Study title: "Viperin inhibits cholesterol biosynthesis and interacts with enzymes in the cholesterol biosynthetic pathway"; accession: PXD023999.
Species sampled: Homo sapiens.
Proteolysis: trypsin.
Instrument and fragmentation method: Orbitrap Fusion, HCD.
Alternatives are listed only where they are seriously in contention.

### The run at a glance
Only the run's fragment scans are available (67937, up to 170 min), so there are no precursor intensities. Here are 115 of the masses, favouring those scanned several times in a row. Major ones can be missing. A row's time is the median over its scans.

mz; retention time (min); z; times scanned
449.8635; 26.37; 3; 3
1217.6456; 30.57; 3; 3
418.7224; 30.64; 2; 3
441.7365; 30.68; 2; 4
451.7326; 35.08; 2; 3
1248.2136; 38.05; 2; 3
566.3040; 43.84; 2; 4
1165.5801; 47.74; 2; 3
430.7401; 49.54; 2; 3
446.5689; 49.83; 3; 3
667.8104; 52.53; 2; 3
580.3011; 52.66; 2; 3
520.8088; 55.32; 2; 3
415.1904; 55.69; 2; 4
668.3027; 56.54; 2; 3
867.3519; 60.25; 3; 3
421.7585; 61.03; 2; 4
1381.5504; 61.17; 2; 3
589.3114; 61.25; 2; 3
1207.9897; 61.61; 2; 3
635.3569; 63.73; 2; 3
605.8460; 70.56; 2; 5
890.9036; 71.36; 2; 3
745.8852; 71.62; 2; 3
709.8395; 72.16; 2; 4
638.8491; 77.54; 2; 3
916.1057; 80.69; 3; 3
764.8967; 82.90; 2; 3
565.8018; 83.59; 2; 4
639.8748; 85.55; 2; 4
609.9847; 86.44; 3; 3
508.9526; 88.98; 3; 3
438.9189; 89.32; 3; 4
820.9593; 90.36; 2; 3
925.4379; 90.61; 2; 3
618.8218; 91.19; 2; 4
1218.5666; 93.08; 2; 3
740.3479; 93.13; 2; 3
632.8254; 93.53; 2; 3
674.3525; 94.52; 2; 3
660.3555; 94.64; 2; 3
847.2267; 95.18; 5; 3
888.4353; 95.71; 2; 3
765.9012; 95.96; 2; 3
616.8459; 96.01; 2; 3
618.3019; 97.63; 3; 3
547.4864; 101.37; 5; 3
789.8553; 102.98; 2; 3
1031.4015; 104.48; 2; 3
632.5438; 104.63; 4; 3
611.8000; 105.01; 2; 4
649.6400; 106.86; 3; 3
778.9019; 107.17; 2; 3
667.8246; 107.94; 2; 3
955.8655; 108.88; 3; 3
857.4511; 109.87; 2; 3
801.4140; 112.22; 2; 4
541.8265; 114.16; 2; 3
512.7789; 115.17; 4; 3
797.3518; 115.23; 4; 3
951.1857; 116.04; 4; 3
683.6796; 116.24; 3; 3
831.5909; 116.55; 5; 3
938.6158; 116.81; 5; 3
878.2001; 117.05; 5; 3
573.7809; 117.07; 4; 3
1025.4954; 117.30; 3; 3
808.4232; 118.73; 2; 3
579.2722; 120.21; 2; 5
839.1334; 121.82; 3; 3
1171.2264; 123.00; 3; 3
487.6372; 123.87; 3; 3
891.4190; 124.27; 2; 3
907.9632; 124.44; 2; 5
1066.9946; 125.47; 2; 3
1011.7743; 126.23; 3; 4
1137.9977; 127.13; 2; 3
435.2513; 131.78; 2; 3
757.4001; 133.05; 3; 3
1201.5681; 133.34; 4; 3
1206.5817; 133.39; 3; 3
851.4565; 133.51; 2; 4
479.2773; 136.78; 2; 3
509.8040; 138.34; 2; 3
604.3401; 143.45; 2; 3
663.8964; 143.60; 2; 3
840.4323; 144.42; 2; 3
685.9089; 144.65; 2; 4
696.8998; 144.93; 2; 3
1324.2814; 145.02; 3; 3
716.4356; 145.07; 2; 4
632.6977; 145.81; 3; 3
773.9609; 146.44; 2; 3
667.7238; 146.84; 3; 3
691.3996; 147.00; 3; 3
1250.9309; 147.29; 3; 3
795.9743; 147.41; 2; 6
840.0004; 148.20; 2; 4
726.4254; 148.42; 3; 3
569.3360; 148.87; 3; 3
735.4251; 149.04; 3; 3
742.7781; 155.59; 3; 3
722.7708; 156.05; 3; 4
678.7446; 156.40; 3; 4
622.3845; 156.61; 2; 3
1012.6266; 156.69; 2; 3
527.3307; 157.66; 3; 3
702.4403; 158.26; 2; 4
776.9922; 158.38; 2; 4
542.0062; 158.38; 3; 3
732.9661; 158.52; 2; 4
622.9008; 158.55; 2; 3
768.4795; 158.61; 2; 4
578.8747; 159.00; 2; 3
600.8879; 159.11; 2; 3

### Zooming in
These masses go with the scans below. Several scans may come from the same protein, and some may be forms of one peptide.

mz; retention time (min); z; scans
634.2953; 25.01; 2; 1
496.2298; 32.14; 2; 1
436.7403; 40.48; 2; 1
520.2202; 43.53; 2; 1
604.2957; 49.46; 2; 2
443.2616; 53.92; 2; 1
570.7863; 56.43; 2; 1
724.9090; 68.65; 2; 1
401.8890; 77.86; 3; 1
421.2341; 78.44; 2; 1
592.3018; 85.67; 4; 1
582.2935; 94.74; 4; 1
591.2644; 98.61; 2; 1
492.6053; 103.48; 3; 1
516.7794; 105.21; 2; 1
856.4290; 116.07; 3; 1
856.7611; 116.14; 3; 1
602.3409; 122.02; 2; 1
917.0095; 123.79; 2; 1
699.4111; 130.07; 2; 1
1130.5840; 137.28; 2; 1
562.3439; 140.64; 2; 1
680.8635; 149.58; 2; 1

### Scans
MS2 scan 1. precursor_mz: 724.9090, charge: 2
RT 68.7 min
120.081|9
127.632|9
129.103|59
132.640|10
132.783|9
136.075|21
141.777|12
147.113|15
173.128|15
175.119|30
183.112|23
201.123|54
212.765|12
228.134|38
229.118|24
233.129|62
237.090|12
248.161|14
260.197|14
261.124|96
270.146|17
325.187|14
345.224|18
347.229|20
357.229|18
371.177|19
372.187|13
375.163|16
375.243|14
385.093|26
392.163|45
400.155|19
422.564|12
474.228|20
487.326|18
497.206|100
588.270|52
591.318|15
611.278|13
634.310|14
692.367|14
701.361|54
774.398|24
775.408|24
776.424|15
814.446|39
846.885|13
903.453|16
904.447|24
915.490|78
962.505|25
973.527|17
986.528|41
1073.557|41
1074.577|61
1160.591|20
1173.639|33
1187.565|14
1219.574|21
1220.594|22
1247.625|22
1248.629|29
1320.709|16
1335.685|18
Peak annotations: imm F 120.081; y1-H2O 129.103; y1 147.113; y2 260.197; b3-H2O 357.229; b3 375.243; y4 487.326; b5 591.318; b9 962.505; y9 973.527; y10 1074.577; y11 1173.639; y12 1320.709
Rank 1: KFVTDSNAVVQLK
Probability correct: 90%
From: Cytoskeleton-associated protein 5 (CKAP5, Q14008)

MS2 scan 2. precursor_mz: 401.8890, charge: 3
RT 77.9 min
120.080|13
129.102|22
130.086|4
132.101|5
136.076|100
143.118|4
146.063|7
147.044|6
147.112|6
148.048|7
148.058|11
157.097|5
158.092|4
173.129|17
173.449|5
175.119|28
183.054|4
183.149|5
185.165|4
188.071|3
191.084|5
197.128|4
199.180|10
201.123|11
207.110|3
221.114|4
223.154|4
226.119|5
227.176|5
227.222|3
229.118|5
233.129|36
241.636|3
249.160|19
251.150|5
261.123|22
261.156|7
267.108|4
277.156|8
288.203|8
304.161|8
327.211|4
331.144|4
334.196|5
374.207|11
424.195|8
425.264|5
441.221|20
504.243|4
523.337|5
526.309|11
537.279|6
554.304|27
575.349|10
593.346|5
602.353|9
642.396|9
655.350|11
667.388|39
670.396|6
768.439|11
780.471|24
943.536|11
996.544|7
Peak annotations: imm Y 136.076; y1-NH3 158.092; y1 175.119; internal LL-CO 199.180; y3²⁺ 221.114; internal LH-CO 223.154; internal LL 227.176; a2 233.129; internal YL-CO 249.160; internal LH 251.150; b2 261.123; internal HE 267.108; internal YL 277.156; y2 304.161; y5²⁺ 334.196; internal PYL 374.207; y3-NH3 424.195; y3 441.221; y4 554.304; y5 667.388; y6 780.471; y7 943.536
Rank 1: YPYLLLHER
Probability correct: 99%
From: Probable helicase senataxin (SETX, Q7Z333)

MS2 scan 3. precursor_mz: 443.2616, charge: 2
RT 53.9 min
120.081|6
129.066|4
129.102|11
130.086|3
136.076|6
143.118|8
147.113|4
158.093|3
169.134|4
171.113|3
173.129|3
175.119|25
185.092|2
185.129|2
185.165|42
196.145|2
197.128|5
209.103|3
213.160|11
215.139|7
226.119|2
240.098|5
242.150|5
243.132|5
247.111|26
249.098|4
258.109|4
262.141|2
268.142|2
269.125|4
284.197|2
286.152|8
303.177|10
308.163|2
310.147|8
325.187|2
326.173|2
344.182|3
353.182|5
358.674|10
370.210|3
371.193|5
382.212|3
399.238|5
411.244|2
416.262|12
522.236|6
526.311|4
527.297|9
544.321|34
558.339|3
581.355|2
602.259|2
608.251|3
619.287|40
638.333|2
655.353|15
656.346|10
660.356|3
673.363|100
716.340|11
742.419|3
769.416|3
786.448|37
Peak annotations: y1-NH3 158.093; y1 175.119; a2 185.165; b2 213.160; internal LE-CO 215.139; internal EQ-H2O 240.098; internal QL 242.150; internal LE 243.132; internal EQ 258.109; y2-NH3 286.152; y2 303.177; internal LEQ-H2O 353.182; internal QLQ 370.210; internal LEQ 371.193; y3-NH3 399.238; y3 416.262; y4-H2O 526.311; y4-NH3 527.297; y4 544.321; y5-H2O 655.353; y5 673.363; y6-NH3 769.416; y6 786.448
Rank 1: VLEQLQR
Probability correct: 99%
From: Ubiquitin-like protein 4A (UBL4A, P11441)

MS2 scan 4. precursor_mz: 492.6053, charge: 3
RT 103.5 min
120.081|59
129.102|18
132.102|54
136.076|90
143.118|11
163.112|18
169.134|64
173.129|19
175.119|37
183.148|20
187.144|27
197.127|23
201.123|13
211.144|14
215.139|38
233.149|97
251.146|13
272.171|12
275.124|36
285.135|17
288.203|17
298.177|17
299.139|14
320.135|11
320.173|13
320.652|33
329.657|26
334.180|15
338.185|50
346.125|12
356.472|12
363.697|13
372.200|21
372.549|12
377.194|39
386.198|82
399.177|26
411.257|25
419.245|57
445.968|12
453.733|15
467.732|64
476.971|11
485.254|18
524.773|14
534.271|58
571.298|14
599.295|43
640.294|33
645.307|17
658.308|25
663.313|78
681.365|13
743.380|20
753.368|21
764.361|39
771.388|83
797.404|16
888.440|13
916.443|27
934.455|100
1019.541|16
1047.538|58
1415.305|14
Peak annotations: y1 132.102; imm Y 136.076; internal PV-CO 169.134; internal VT-CO 173.129; internal LP-CO 183.148; internal PV 197.127; internal VT 201.123; internal LP 211.144; y2-H2O 215.139; y2 233.149; b2 275.124; internal PVT 298.177; b6-H2O²⁺ 320.652; b6²⁺ 329.657; b7-H2O²⁺ 377.194; b7²⁺ 386.198; y4-H2O 411.257; b8²⁺ 467.732; b6-H2O 640.294; b6 658.308; b7-H2O 753.368; b7 771.388; b8-H2O 916.443; b8 934.455; a9 1019.541; b9 1047.538
Rank 1: HHGPQTLYLPVTL
Probability correct: 99%
From: Neutral alpha-glucosidase AB (GANAB, Q14697)

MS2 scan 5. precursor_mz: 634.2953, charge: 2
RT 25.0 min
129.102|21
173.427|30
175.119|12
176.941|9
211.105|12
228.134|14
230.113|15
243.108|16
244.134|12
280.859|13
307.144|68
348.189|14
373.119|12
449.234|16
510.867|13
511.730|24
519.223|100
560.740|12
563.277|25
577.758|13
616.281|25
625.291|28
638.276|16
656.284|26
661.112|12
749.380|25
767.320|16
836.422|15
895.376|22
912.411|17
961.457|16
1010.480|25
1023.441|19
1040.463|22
Peak annotations: y1-H2O 129.102; b2-NH3 211.105; b2 228.134; internal NQ 243.108; y2 307.144; internal PDC[Carbamidomethyl] 373.119; y8-H2O²⁺ 511.730; y4 519.223; y9²⁺ 577.758; precursor-H2O²⁺ 625.291; y5-H2O 638.276; y5 656.284; b6 749.380; y6-NH3 767.320; y7-NH3 895.376; y7 912.411; b8 961.457; y8-NH3 1023.441; y8 1040.463
Rank 1: LNQQQHPDC[Carbamidomethyl]K
Probability correct: 99%
From: 28S rRNA (uridine-N(3))-methyltransferase (SPOUT1, Q5T280)

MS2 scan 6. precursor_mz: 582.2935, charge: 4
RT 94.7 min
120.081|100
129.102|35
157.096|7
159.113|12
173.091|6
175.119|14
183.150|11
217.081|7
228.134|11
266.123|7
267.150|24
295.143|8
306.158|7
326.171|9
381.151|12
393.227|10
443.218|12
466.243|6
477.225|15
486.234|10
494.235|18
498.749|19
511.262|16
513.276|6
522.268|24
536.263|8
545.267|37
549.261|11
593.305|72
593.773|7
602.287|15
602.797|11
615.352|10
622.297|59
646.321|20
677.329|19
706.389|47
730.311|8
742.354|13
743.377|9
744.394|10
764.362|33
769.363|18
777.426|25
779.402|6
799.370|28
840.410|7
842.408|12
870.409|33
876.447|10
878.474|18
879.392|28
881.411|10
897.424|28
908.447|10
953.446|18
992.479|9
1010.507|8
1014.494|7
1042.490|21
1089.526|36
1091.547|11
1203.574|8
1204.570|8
Peak annotations: imm F 120.081; y1 175.119; internal LN 228.134; b2 266.123; y2 306.158; internal PLD 326.171; b3 381.151; y3 443.218; a4 466.243; b4 494.235; y9-H2O²⁺ 536.263; y9²⁺ 545.267; y10-NH3²⁺ 593.773; y10²⁺ 602.287; b5 622.297; y5 677.329; y6 764.362; b6 769.363; y14²⁺ 779.402; b7 840.410; y7 879.392; b8 897.424; y16-NH3²⁺ 908.447; y8 992.479; b9 1010.507; y9 1089.526; y10 1203.574; y10 13C 1204.570
Rank 1: HQDLQFAGLLNPLDSPHHMR
Probability correct: 99%
From: 28S rRNA (uridine-N(3))-methyltransferase (SPOUT1, Q5T280)

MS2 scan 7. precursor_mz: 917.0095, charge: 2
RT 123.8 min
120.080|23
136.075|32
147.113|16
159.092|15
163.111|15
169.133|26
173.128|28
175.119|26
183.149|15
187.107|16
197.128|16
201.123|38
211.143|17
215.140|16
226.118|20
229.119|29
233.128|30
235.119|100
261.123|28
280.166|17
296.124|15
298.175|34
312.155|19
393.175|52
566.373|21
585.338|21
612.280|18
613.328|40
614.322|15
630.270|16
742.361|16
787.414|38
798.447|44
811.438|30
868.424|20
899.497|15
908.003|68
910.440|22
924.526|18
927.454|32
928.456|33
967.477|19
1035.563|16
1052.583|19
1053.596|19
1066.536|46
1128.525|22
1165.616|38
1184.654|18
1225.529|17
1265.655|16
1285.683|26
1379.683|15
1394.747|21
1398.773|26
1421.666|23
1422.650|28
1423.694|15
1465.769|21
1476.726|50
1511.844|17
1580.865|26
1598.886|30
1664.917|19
Peak annotations: y1 175.119; b2 235.119; internal PSI-H2O 280.166; internal PSI 298.175; y7 798.447; precursor-H2O²⁺ 908.003; b9 1035.563; y10 1184.654; y11 1285.683; y12 1398.773; y13 1511.844; y14-H2O 1580.865; y14 1598.886
Rank 1: HPSILTC[Carbamidomethyl]LLPQLTSPR
Probability correct: 80%
From: Cullin-associated NEDD8-dissociated protein 1 (CAND1, Q86VP6), if the peptide is right

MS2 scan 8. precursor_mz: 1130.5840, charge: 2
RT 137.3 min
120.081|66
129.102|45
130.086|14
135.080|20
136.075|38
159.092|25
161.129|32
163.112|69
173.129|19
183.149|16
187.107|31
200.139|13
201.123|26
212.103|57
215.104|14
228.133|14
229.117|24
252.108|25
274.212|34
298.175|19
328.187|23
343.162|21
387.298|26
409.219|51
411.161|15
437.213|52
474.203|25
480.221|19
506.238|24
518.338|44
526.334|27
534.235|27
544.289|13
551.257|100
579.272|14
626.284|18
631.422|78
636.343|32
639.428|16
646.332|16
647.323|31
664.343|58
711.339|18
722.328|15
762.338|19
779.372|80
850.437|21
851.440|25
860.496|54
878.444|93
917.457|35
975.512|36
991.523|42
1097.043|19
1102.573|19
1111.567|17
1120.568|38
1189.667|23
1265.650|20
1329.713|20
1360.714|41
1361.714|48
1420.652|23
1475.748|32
Peak annotations: y1-H2O 129.102; y1-NH3 130.086; imm Y 136.075; imm W 159.092; b2 200.139; y3 480.221; y4-NH3 534.235; y4 551.257; y5-NH3 647.323; y5 664.343; y6-NH3 762.338; y6 779.372
Rank 1: KAYGLQSELQYKADLAWM[Oxidation]K selected as M+1
Probability correct: 55%
Other contenders: KAYGLQSELQYKADLAW[Oxidation]MK selected as M+1 [5%]
Too few site-determining ions to place the modification firmly.
From: Nebulin-related-anchoring protein (NRAP, Q86VF7), if the peptide is right

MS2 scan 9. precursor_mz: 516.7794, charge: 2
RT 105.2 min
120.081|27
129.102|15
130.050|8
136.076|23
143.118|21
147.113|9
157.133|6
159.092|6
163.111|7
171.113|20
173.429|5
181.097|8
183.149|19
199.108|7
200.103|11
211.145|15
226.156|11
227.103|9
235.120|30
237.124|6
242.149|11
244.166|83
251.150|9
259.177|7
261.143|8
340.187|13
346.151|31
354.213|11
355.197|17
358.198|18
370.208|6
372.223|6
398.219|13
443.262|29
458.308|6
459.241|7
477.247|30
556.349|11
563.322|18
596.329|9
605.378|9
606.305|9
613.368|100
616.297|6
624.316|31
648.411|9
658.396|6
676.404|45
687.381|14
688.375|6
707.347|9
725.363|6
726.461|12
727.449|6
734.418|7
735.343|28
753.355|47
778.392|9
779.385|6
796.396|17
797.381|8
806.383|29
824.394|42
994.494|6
Peak annotations: imm F 120.081; y1-H2O 129.102; y1 147.113; imm W 159.092; a2 171.113; b2-H2O 181.097; b2 199.108; y8-H2O²⁺ 459.241; y6 687.381
Rank 1: PTFPSWLGK
Probability correct: 30%
From: Replication factor C subunit 1 (RFC1, P35251), if the peptide is right

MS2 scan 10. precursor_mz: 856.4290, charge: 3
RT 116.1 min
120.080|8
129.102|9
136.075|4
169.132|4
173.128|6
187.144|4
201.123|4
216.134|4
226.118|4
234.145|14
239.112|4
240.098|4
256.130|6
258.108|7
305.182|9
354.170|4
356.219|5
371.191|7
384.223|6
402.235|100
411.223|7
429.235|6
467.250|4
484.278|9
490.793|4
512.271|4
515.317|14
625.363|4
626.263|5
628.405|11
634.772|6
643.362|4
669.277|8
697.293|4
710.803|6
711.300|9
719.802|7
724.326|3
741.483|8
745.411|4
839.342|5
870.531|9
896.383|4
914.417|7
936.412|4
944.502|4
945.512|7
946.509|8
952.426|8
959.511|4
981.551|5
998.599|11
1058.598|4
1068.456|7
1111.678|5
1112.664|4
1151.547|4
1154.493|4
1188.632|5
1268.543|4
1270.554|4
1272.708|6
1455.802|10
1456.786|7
Peak annotations: imm F 120.080; y1-H2O 129.102; y2-H2O 216.134; y2 234.145; internal QE-H2O 240.098; internal PAS 256.130; internal QE 258.108; y3 305.182; internal EIL 356.219; internal IQE 371.191; y4-H2O 384.223; y4 402.235; internal IQEI 484.278; y9-H2O²⁺ 490.793; y5 515.317; b12-NH3²⁺ 626.263; y6 628.405; b12²⁺ 634.772; b13-H2O²⁺ 669.277; b14-H2O²⁺ 719.802; b7 724.326; y7 741.483; b8 839.342; y8 870.531; b9 952.426; y9-NH3 981.551; y9 998.599; y10 1111.678; b11 1154.493; b12 1268.543
Rank 1: NGPGFHNDIDSNSTIQEILIPASK
Probability correct: 99%
From: Far upstream element-binding protein 3 (FUBP3, Q96I24)

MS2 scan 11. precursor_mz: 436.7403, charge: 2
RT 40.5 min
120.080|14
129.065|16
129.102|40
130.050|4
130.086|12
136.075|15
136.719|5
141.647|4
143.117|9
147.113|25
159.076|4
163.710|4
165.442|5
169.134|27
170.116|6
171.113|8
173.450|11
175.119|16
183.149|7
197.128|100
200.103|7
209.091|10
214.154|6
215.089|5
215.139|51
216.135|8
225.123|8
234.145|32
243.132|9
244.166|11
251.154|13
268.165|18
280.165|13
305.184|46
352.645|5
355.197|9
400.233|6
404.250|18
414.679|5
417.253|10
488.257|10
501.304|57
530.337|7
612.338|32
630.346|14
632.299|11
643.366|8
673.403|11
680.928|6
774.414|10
Peak annotations: y1-H2O 129.102; y1-NH3 130.086; internal VA-CO 143.117; y1 147.113; internal AS 159.076; internal PV-CO 169.134; internal VA 171.113; internal PV 197.128; a2 215.139; y2-H2O 216.135; b2-H2O 225.123; y2 234.145; b2 243.132; y5²⁺ 251.154; internal PVA 268.165; y3 305.184; internal PVAS 355.197; y4 404.250; y5 501.304; y6-H2O 612.338; y6 630.346
Rank 1: EIEPVASK
Probability correct: 99%
From: Replication factor C subunit 1 (RFC1, P35251)

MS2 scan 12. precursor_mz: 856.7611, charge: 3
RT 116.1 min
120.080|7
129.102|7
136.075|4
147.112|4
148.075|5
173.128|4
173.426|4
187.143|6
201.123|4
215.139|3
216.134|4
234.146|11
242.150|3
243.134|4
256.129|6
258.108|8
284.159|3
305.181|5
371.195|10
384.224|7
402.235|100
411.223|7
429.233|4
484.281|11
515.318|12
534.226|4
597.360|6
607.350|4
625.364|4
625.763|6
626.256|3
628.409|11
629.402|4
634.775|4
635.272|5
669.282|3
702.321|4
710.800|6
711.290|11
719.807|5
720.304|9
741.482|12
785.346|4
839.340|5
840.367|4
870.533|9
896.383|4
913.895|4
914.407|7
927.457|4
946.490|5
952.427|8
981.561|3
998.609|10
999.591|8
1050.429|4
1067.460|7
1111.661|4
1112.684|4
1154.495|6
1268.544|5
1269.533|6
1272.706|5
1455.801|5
Peak annotations: imm F 120.080; y1-H2O 129.102; y1 147.112; internal TI-CO 187.143; internal TI 215.139; y2-H2O 216.134; y2 234.146; internal IQ 242.150; internal EI 243.134; internal PAS 256.129; internal QE 258.108; y3 305.181; internal IQE 371.195; y4-H2O 384.224; y4 402.235; y5 515.318; b10²⁺ 534.226; b12-H2O²⁺ 625.763; b12-NH3²⁺ 626.256; y6 628.409; b12²⁺ 634.775; b12²⁺ 13C 635.272; b13-H2O²⁺ 669.282; b14-H2O²⁺ 719.807; b14-NH3²⁺ 720.304; y7 741.482; b15²⁺ 785.346; b8 839.340; b16-H2O²⁺ 840.367; y8 870.533; b17²⁺ 913.895; b9 952.427; y9-NH3 981.561; b10-NH3 1050.429; b10 1067.460; y10 1111.661; b11 1154.495; b12 1268.544
Rank 1: NGPGFHNDIDSNSTIQEILIPASK selected as M+1
Probability correct: 85%
From: Far upstream element-binding protein 3 (FUBP3, Q96I24)

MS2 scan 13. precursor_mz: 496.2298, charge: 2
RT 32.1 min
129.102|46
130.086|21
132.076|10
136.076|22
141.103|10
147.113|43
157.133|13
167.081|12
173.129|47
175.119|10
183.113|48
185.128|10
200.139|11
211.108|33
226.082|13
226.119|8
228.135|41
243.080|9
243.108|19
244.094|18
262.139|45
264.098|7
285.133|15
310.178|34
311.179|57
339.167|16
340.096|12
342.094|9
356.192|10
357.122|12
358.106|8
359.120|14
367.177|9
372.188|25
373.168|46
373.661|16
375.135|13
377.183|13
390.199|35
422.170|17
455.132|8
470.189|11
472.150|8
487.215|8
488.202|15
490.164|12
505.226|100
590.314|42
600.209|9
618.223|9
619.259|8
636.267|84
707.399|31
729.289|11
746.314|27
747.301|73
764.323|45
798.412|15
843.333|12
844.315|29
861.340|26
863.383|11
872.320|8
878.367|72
Peak annotations: y1-H2O 129.102; y1-NH3 130.086; y1 147.113; a2 200.139; b2-NH3 211.108; b2 228.135; internal NQ 243.108; internal DQ 244.094; y2 262.139; b3-NH3 339.167; b3 356.192; internal DQD 359.120; y3-H2O 372.188; y3-NH3 373.168; y6-H2O²⁺ 373.661; internal QMD 375.135; y3 390.199; y4-H2O 487.215; y4-NH3 488.202; internal MDQD 490.164; y4 505.226; y5 636.267; y6-H2O 746.314; y6-NH3 747.301; y6 764.323; y7-NH3 861.340; y7 878.367
Rank 1: LNQMDQDK
Probability correct: 99%
From: DNA replication licensing factor MCM2 (MCM2, P49736)

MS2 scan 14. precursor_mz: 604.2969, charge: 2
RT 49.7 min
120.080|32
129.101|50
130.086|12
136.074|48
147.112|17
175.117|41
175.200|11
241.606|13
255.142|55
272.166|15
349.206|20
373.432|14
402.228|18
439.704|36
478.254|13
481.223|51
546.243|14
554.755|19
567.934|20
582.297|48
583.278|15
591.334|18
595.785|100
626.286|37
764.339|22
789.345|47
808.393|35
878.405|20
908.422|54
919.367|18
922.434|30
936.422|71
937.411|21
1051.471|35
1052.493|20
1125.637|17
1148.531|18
Peak annotations: imm F 120.080; imm Y 136.074; y1 175.117; y2-NH3 255.142; y2 272.166; y4 582.297; precursor-NH3²⁺ 595.785; b5 626.286; b6 789.345; y6 808.393; a7 908.422; y7 922.434; b7 936.422; y8 1051.471
Rank 1: RENPEYFPR
Probability correct: 99%
From: Mitochondrial dynamics protein MIEF1 (MIEF1, Q9NQG6)

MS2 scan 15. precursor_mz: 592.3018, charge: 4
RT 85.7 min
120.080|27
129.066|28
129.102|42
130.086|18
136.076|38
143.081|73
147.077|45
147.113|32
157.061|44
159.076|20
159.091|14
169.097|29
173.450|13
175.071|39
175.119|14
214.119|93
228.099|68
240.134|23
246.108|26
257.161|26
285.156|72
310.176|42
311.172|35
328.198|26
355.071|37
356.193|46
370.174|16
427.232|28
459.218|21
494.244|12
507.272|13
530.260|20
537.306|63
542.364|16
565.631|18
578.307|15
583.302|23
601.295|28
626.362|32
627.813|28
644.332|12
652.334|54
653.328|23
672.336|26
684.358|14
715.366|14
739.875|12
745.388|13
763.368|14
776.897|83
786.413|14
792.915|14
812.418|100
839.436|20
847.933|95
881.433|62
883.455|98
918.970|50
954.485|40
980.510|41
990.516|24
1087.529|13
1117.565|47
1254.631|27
Peak annotations: internal AG 129.066; y1-H2O 129.102; y1-NH3 130.086; imm Y 136.076; internal AA 143.081; a2 147.077; y1 147.113; b2-H2O 157.061; internal SA 159.076; b2 175.071; internal AAA 214.119; b3-H2O 228.099; b3 246.108; internal AAAA 285.156; y2 310.176; b5-H2O 370.174; b6 459.218; b7 530.260; y5 537.306; y16³⁺ 565.631; b8 601.295; y11²⁺ 627.813; y6 652.334; b9 672.336; y12²⁺ 684.358; y13-NH3²⁺ 739.875; y7-NH3 763.368; y14²⁺ 776.897; y15²⁺ 812.418; y16-NH3²⁺ 839.436; y16²⁺ 847.933; y8 881.433; y17²⁺ 883.455; y18²⁺ 918.970; y19²⁺ 954.485; y9 980.510; y10 1117.565; y11 1254.631
Rank 1: SSAAAAAAAAAGQIHHVTQN[Deamidated]GGLYK
Probability correct: 99%
From: Serine palmitoyltransferase 2 (SPTLC2, O15270)

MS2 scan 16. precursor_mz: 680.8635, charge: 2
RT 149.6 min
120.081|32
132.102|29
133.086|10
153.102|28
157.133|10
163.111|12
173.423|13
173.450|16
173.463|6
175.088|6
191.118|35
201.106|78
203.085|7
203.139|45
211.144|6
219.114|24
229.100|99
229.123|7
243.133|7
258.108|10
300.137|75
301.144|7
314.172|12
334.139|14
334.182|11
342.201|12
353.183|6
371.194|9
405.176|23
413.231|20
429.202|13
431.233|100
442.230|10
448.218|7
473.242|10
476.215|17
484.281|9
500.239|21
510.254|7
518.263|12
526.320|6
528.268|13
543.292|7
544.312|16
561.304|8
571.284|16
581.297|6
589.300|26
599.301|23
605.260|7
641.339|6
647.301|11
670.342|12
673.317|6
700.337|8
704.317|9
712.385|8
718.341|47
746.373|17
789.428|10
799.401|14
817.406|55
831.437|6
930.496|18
Peak annotations: imm F 120.081; y1 132.102; internal MA-CO 175.088; a2 191.118; b2-H2O 201.106; internal MA 203.085; y2 203.139; internal IP 211.144; b2 219.114; internal PM 229.100; internal LE 243.133; internal ADA 258.108; internal PMA 300.137; internal ALE 314.172; internal FAD 334.139; y3 334.182; internal LEV 342.201; internal ADAL 371.194; b4 405.176; internal DALE 429.202; y4 431.233; a5 448.218; b5 476.215; y5 544.312; a6 561.304; b6-H2O 571.284; b6 589.300; b7-H2O 700.337; b7 718.341; b8-H2O 799.401; b8 817.406; b9 930.496
Rank 1: AFADALEVIPMAL
Probability correct: 99%
From: T-complex protein 1 subunit epsilon (CCT5, P48643)

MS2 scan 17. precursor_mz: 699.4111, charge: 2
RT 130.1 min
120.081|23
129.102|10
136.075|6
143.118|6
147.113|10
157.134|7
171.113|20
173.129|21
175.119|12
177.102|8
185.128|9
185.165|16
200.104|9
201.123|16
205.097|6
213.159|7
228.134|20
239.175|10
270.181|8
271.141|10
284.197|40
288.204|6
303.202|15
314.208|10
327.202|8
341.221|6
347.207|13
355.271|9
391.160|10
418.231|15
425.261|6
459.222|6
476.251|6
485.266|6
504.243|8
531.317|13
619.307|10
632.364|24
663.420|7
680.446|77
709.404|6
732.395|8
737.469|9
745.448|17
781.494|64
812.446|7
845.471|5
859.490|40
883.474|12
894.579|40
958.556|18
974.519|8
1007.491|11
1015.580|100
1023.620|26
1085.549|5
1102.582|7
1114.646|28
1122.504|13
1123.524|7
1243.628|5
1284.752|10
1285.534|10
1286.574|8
Peak annotations: imm F 120.081; a2 143.118; b2 171.113; y1 175.119; b3 228.134; y2 288.204; internal GGFE 391.160; a5 476.251; b5 504.243; y6-NH3 663.420; y6 680.446; y7 781.494; y8 894.579; y9 1023.620
Rank 1: LGGFEITPPVVLR
Probability correct: 99%
From: Nucleophosmin (NPM1, P06748)

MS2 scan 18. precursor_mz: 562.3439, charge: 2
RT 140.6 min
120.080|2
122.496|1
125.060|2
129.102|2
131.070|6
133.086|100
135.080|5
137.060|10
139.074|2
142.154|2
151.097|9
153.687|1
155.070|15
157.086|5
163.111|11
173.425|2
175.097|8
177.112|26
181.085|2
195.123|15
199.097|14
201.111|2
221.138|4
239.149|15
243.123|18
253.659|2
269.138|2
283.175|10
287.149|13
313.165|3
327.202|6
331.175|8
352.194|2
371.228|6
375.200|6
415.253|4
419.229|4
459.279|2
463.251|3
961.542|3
Peak annotations: -
Rank 1: no peptide assigned

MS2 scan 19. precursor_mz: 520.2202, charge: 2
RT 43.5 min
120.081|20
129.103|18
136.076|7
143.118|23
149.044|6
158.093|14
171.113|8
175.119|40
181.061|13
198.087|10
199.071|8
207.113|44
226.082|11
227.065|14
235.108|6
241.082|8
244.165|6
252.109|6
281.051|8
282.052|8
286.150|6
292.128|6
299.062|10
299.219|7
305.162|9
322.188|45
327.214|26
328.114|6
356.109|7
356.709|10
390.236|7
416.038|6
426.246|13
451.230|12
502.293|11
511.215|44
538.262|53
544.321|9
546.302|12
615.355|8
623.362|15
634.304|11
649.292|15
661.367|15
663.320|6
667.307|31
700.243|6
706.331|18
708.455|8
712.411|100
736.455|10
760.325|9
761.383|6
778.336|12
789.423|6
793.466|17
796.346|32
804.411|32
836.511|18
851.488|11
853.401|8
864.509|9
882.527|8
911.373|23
Peak annotations: imm F 120.081; y1-NH3 158.093; y1 175.119; b2-H2O 226.082; b2-NH3 227.065; y2-NH3 305.162; y2 322.188; b3-NH3 356.109; y3 451.230; precursor-H2O²⁺ 511.215; y4 538.262; y5-H2O 649.292; y5 667.307; b6-H2O 700.243; y6-H2O 778.336; y6 796.346; y7 911.373
Rank 1: QDEESEFR
Probability correct: 99%
From: 28S rRNA (uridine-N(3))-methyltransferase (SPOUT1, Q5T280)
Probably co-isolated: GIRPAGALGAR (2+), giving b2 171.113; b3 327.214; y6 544.321; y7 615.355; b7 623.362; y8 712.411; b9 793.466; b10 864.509

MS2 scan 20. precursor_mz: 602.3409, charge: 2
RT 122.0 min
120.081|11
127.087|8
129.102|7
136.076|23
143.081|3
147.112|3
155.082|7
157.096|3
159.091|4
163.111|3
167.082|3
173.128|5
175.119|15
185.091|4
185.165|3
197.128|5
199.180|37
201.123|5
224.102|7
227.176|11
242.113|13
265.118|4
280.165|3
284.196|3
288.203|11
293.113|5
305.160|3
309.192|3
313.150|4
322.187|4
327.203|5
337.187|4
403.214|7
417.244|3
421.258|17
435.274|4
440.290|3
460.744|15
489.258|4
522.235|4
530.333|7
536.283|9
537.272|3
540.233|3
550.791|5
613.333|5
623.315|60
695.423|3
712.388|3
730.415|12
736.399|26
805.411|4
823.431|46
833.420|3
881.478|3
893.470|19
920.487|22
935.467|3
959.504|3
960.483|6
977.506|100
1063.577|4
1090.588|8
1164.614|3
Peak annotations: imm F 120.081; internal GP-CO 127.087; internal GP 155.082; internal PS-CO 157.096; internal PS-H2O 167.082; internal SI-CO 173.128; y1 175.119; internal PS 185.091; a2 199.180; internal SI 201.123; internal GPS-H2O 224.102; b2 227.176; internal GPS 242.113; b3 284.196; y2-NH3 305.160; y2 322.187; y7-H2O²⁺ 403.214; y3 421.258; y8²⁺ 460.744; y9²⁺ 489.258; y4 536.283; y5 623.315; y6 736.399; y7 823.431; y8 920.487; y9-H2O 959.504; y9-NH3 960.483; y9 977.506; y10 1090.588
Rank 1: LLGPSISDVFR
Probability correct: 99%
From: Neutral alpha-glucosidase AB (GANAB, Q14697)

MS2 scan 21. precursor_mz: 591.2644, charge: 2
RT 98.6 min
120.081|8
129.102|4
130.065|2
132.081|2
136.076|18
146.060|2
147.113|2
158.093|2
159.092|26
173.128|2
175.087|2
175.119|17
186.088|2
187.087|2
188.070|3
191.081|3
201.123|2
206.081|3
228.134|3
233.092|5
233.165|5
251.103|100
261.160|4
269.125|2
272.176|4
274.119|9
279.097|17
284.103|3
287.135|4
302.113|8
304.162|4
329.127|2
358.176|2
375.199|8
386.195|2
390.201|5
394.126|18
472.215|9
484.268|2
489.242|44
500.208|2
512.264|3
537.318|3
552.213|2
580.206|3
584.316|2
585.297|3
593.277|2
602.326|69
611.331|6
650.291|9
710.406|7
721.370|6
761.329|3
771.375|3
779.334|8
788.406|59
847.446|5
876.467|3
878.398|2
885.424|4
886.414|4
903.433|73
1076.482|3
Peak annotations: imm Y 136.076; y1-NH3 158.093; imm W 159.092; y1 175.119; internal NA 186.088; internal IN 228.134; a2 251.103; internal DW-CO 274.119; b2 279.097; y2-NH3 287.135; internal DW 302.113; y2 304.162; y3-NH3 358.176; y3 375.199; y6-NH3²⁺ 386.195; b3 394.126; y4-NH3 472.215; y4 489.242; a4 552.213; b4 580.206; y5-H2O 584.316; y5-NH3 585.297; y5 602.326; y6-NH3 771.375; y6 788.406; y7-H2O 885.424; y7-NH3 886.414; y7 903.433
Rank 1: DYDWINAER
Probability correct: 99%
From: Structural maintenance of chromosomes protein 2 (SMC2, O95347)

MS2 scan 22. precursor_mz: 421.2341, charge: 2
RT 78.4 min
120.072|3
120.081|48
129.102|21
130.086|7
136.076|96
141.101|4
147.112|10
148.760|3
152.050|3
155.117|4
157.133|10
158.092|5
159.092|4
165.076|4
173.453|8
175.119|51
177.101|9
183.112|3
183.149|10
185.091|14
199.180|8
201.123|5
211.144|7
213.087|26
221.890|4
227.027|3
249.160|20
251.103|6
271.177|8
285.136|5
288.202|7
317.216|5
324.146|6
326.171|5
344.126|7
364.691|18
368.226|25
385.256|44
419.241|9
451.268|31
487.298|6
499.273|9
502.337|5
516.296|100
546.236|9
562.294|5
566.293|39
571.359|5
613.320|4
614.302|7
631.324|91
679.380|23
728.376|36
Peak annotations: y1-NH3 158.092; y1 175.119; a2 183.149; internal PD-CO 185.091; b2 211.144; internal PD 213.087; y2-NH3 271.177; y2 288.202; b3 326.171; internal PDM 344.126; y6²⁺ 364.691; y3-NH3 368.226; y3 385.256; y4-NH3 499.273; y4 516.296; y5-NH3 614.302; y5 631.324; y6 728.376
Rank 1: LPDMPLR
Probability correct: 99%
From: Mitochondrial dynamics protein MIEF1 (MIEF1, Q9NQG6)

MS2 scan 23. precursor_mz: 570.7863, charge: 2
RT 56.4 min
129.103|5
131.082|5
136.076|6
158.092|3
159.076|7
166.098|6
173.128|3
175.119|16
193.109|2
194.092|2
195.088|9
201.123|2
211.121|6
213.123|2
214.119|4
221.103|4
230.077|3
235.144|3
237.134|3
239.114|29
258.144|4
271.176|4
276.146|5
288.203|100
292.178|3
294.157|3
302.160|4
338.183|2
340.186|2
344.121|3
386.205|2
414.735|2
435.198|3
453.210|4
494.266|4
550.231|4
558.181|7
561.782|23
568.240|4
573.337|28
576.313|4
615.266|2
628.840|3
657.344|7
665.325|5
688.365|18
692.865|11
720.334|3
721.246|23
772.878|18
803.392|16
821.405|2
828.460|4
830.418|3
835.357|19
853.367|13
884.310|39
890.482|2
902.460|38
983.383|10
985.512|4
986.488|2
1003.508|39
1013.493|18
Peak annotations: y1-NH3 158.092; internal TV-CO 173.128; y1 175.119; internal TV 201.123; a2 211.121; b2-H2O 221.103; b2 239.114; y2-NH3 271.176; y2 288.203; b3 338.183; y3-NH3 386.205; b4-H2O 435.198; b4 453.210; b5-H2O 550.231; precursor-H2O²⁺ 561.782; b5 568.240; y5 573.337; y6 688.365; b7-H2O 720.334; y7 803.392; b8-H2O 835.357; b8 853.367; y8 902.460; y9-NH3 986.488; y9 1003.508
Rank 1: HTVDDGLDIR
Probability correct: 99%
From: Cullin-associated NEDD8-dissociated protein 1 (CAND1, Q86VP6)

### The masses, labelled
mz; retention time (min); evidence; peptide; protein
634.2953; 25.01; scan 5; LNQQQHPDC[Carbamidomethyl]K; SPOUT1
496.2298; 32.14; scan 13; LNQMDQDK; MCM2
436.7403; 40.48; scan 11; EIEPVASK; RFC1
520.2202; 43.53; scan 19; QDEESEFR; SPOUT1
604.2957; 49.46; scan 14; RENPEYFPR; MIEF1
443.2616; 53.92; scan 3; VLEQLQR; UBL4A
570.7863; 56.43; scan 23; HTVDDGLDIR; CAND1
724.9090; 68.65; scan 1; KFVTDSNAVVQLK; CKAP5
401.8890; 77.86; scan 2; YPYLLLHER; SETX
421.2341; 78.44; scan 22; LPDMPLR; MIEF1
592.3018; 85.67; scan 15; SSAAAAAAAAAGQIHHVTQN[Deamidated]GGLYK; SPTLC2
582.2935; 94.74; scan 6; HQDLQFAGLLNPLDSPHHMR; SPOUT1
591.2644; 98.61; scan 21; DYDWINAER; SMC2
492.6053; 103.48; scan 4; HHGPQTLYLPVTL; GANAB
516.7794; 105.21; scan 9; PTFPSWLGK (only a guess); RFC1, if the peptide is right
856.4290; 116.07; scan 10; NGPGFHNDIDSNSTIQEILIPASK; FUBP3
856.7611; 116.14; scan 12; NGPGFHNDIDSNSTIQEILIPASK selected as M+1; FUBP3
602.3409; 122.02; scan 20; LLGPSISDVFR; GANAB
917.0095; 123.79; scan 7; HPSILTC[Carbamidomethyl]LLPQLTSPR (uncertain); CAND1, if the peptide is right
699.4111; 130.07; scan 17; LGGFEITPPVVLR; NPM1
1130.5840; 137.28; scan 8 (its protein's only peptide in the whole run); KAYGLQSELQYKADLAWM[Oxidation]K selected as M+1 (uncertain); NRAP, if the peptide is right (rests on one peptide)
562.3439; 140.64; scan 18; unlabelled; -
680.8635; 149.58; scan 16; AFADALEVIPMAL; CCT5

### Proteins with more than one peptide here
- Scans 4 and 20: 2 peptides of Neutral alpha-glucosidase AB (GANAB, Q14697). These scans cover residues 367-377 and 785-797 of its 944 residues.
- Scans 5, 6 and 19: 3 peptides of 28S rRNA (uridine-N(3))-methyltransferase (SPOUT1, Q5T280). These scans cover residues 163-190 and 231-240 of its 376 residues.
- Scans 14 and 22: 2 peptides of Mitochondrial dynamics protein MIEF1 (MIEF1, Q9NQG6). These scans cover residues 176-182 and 235-243 of its 463 residues.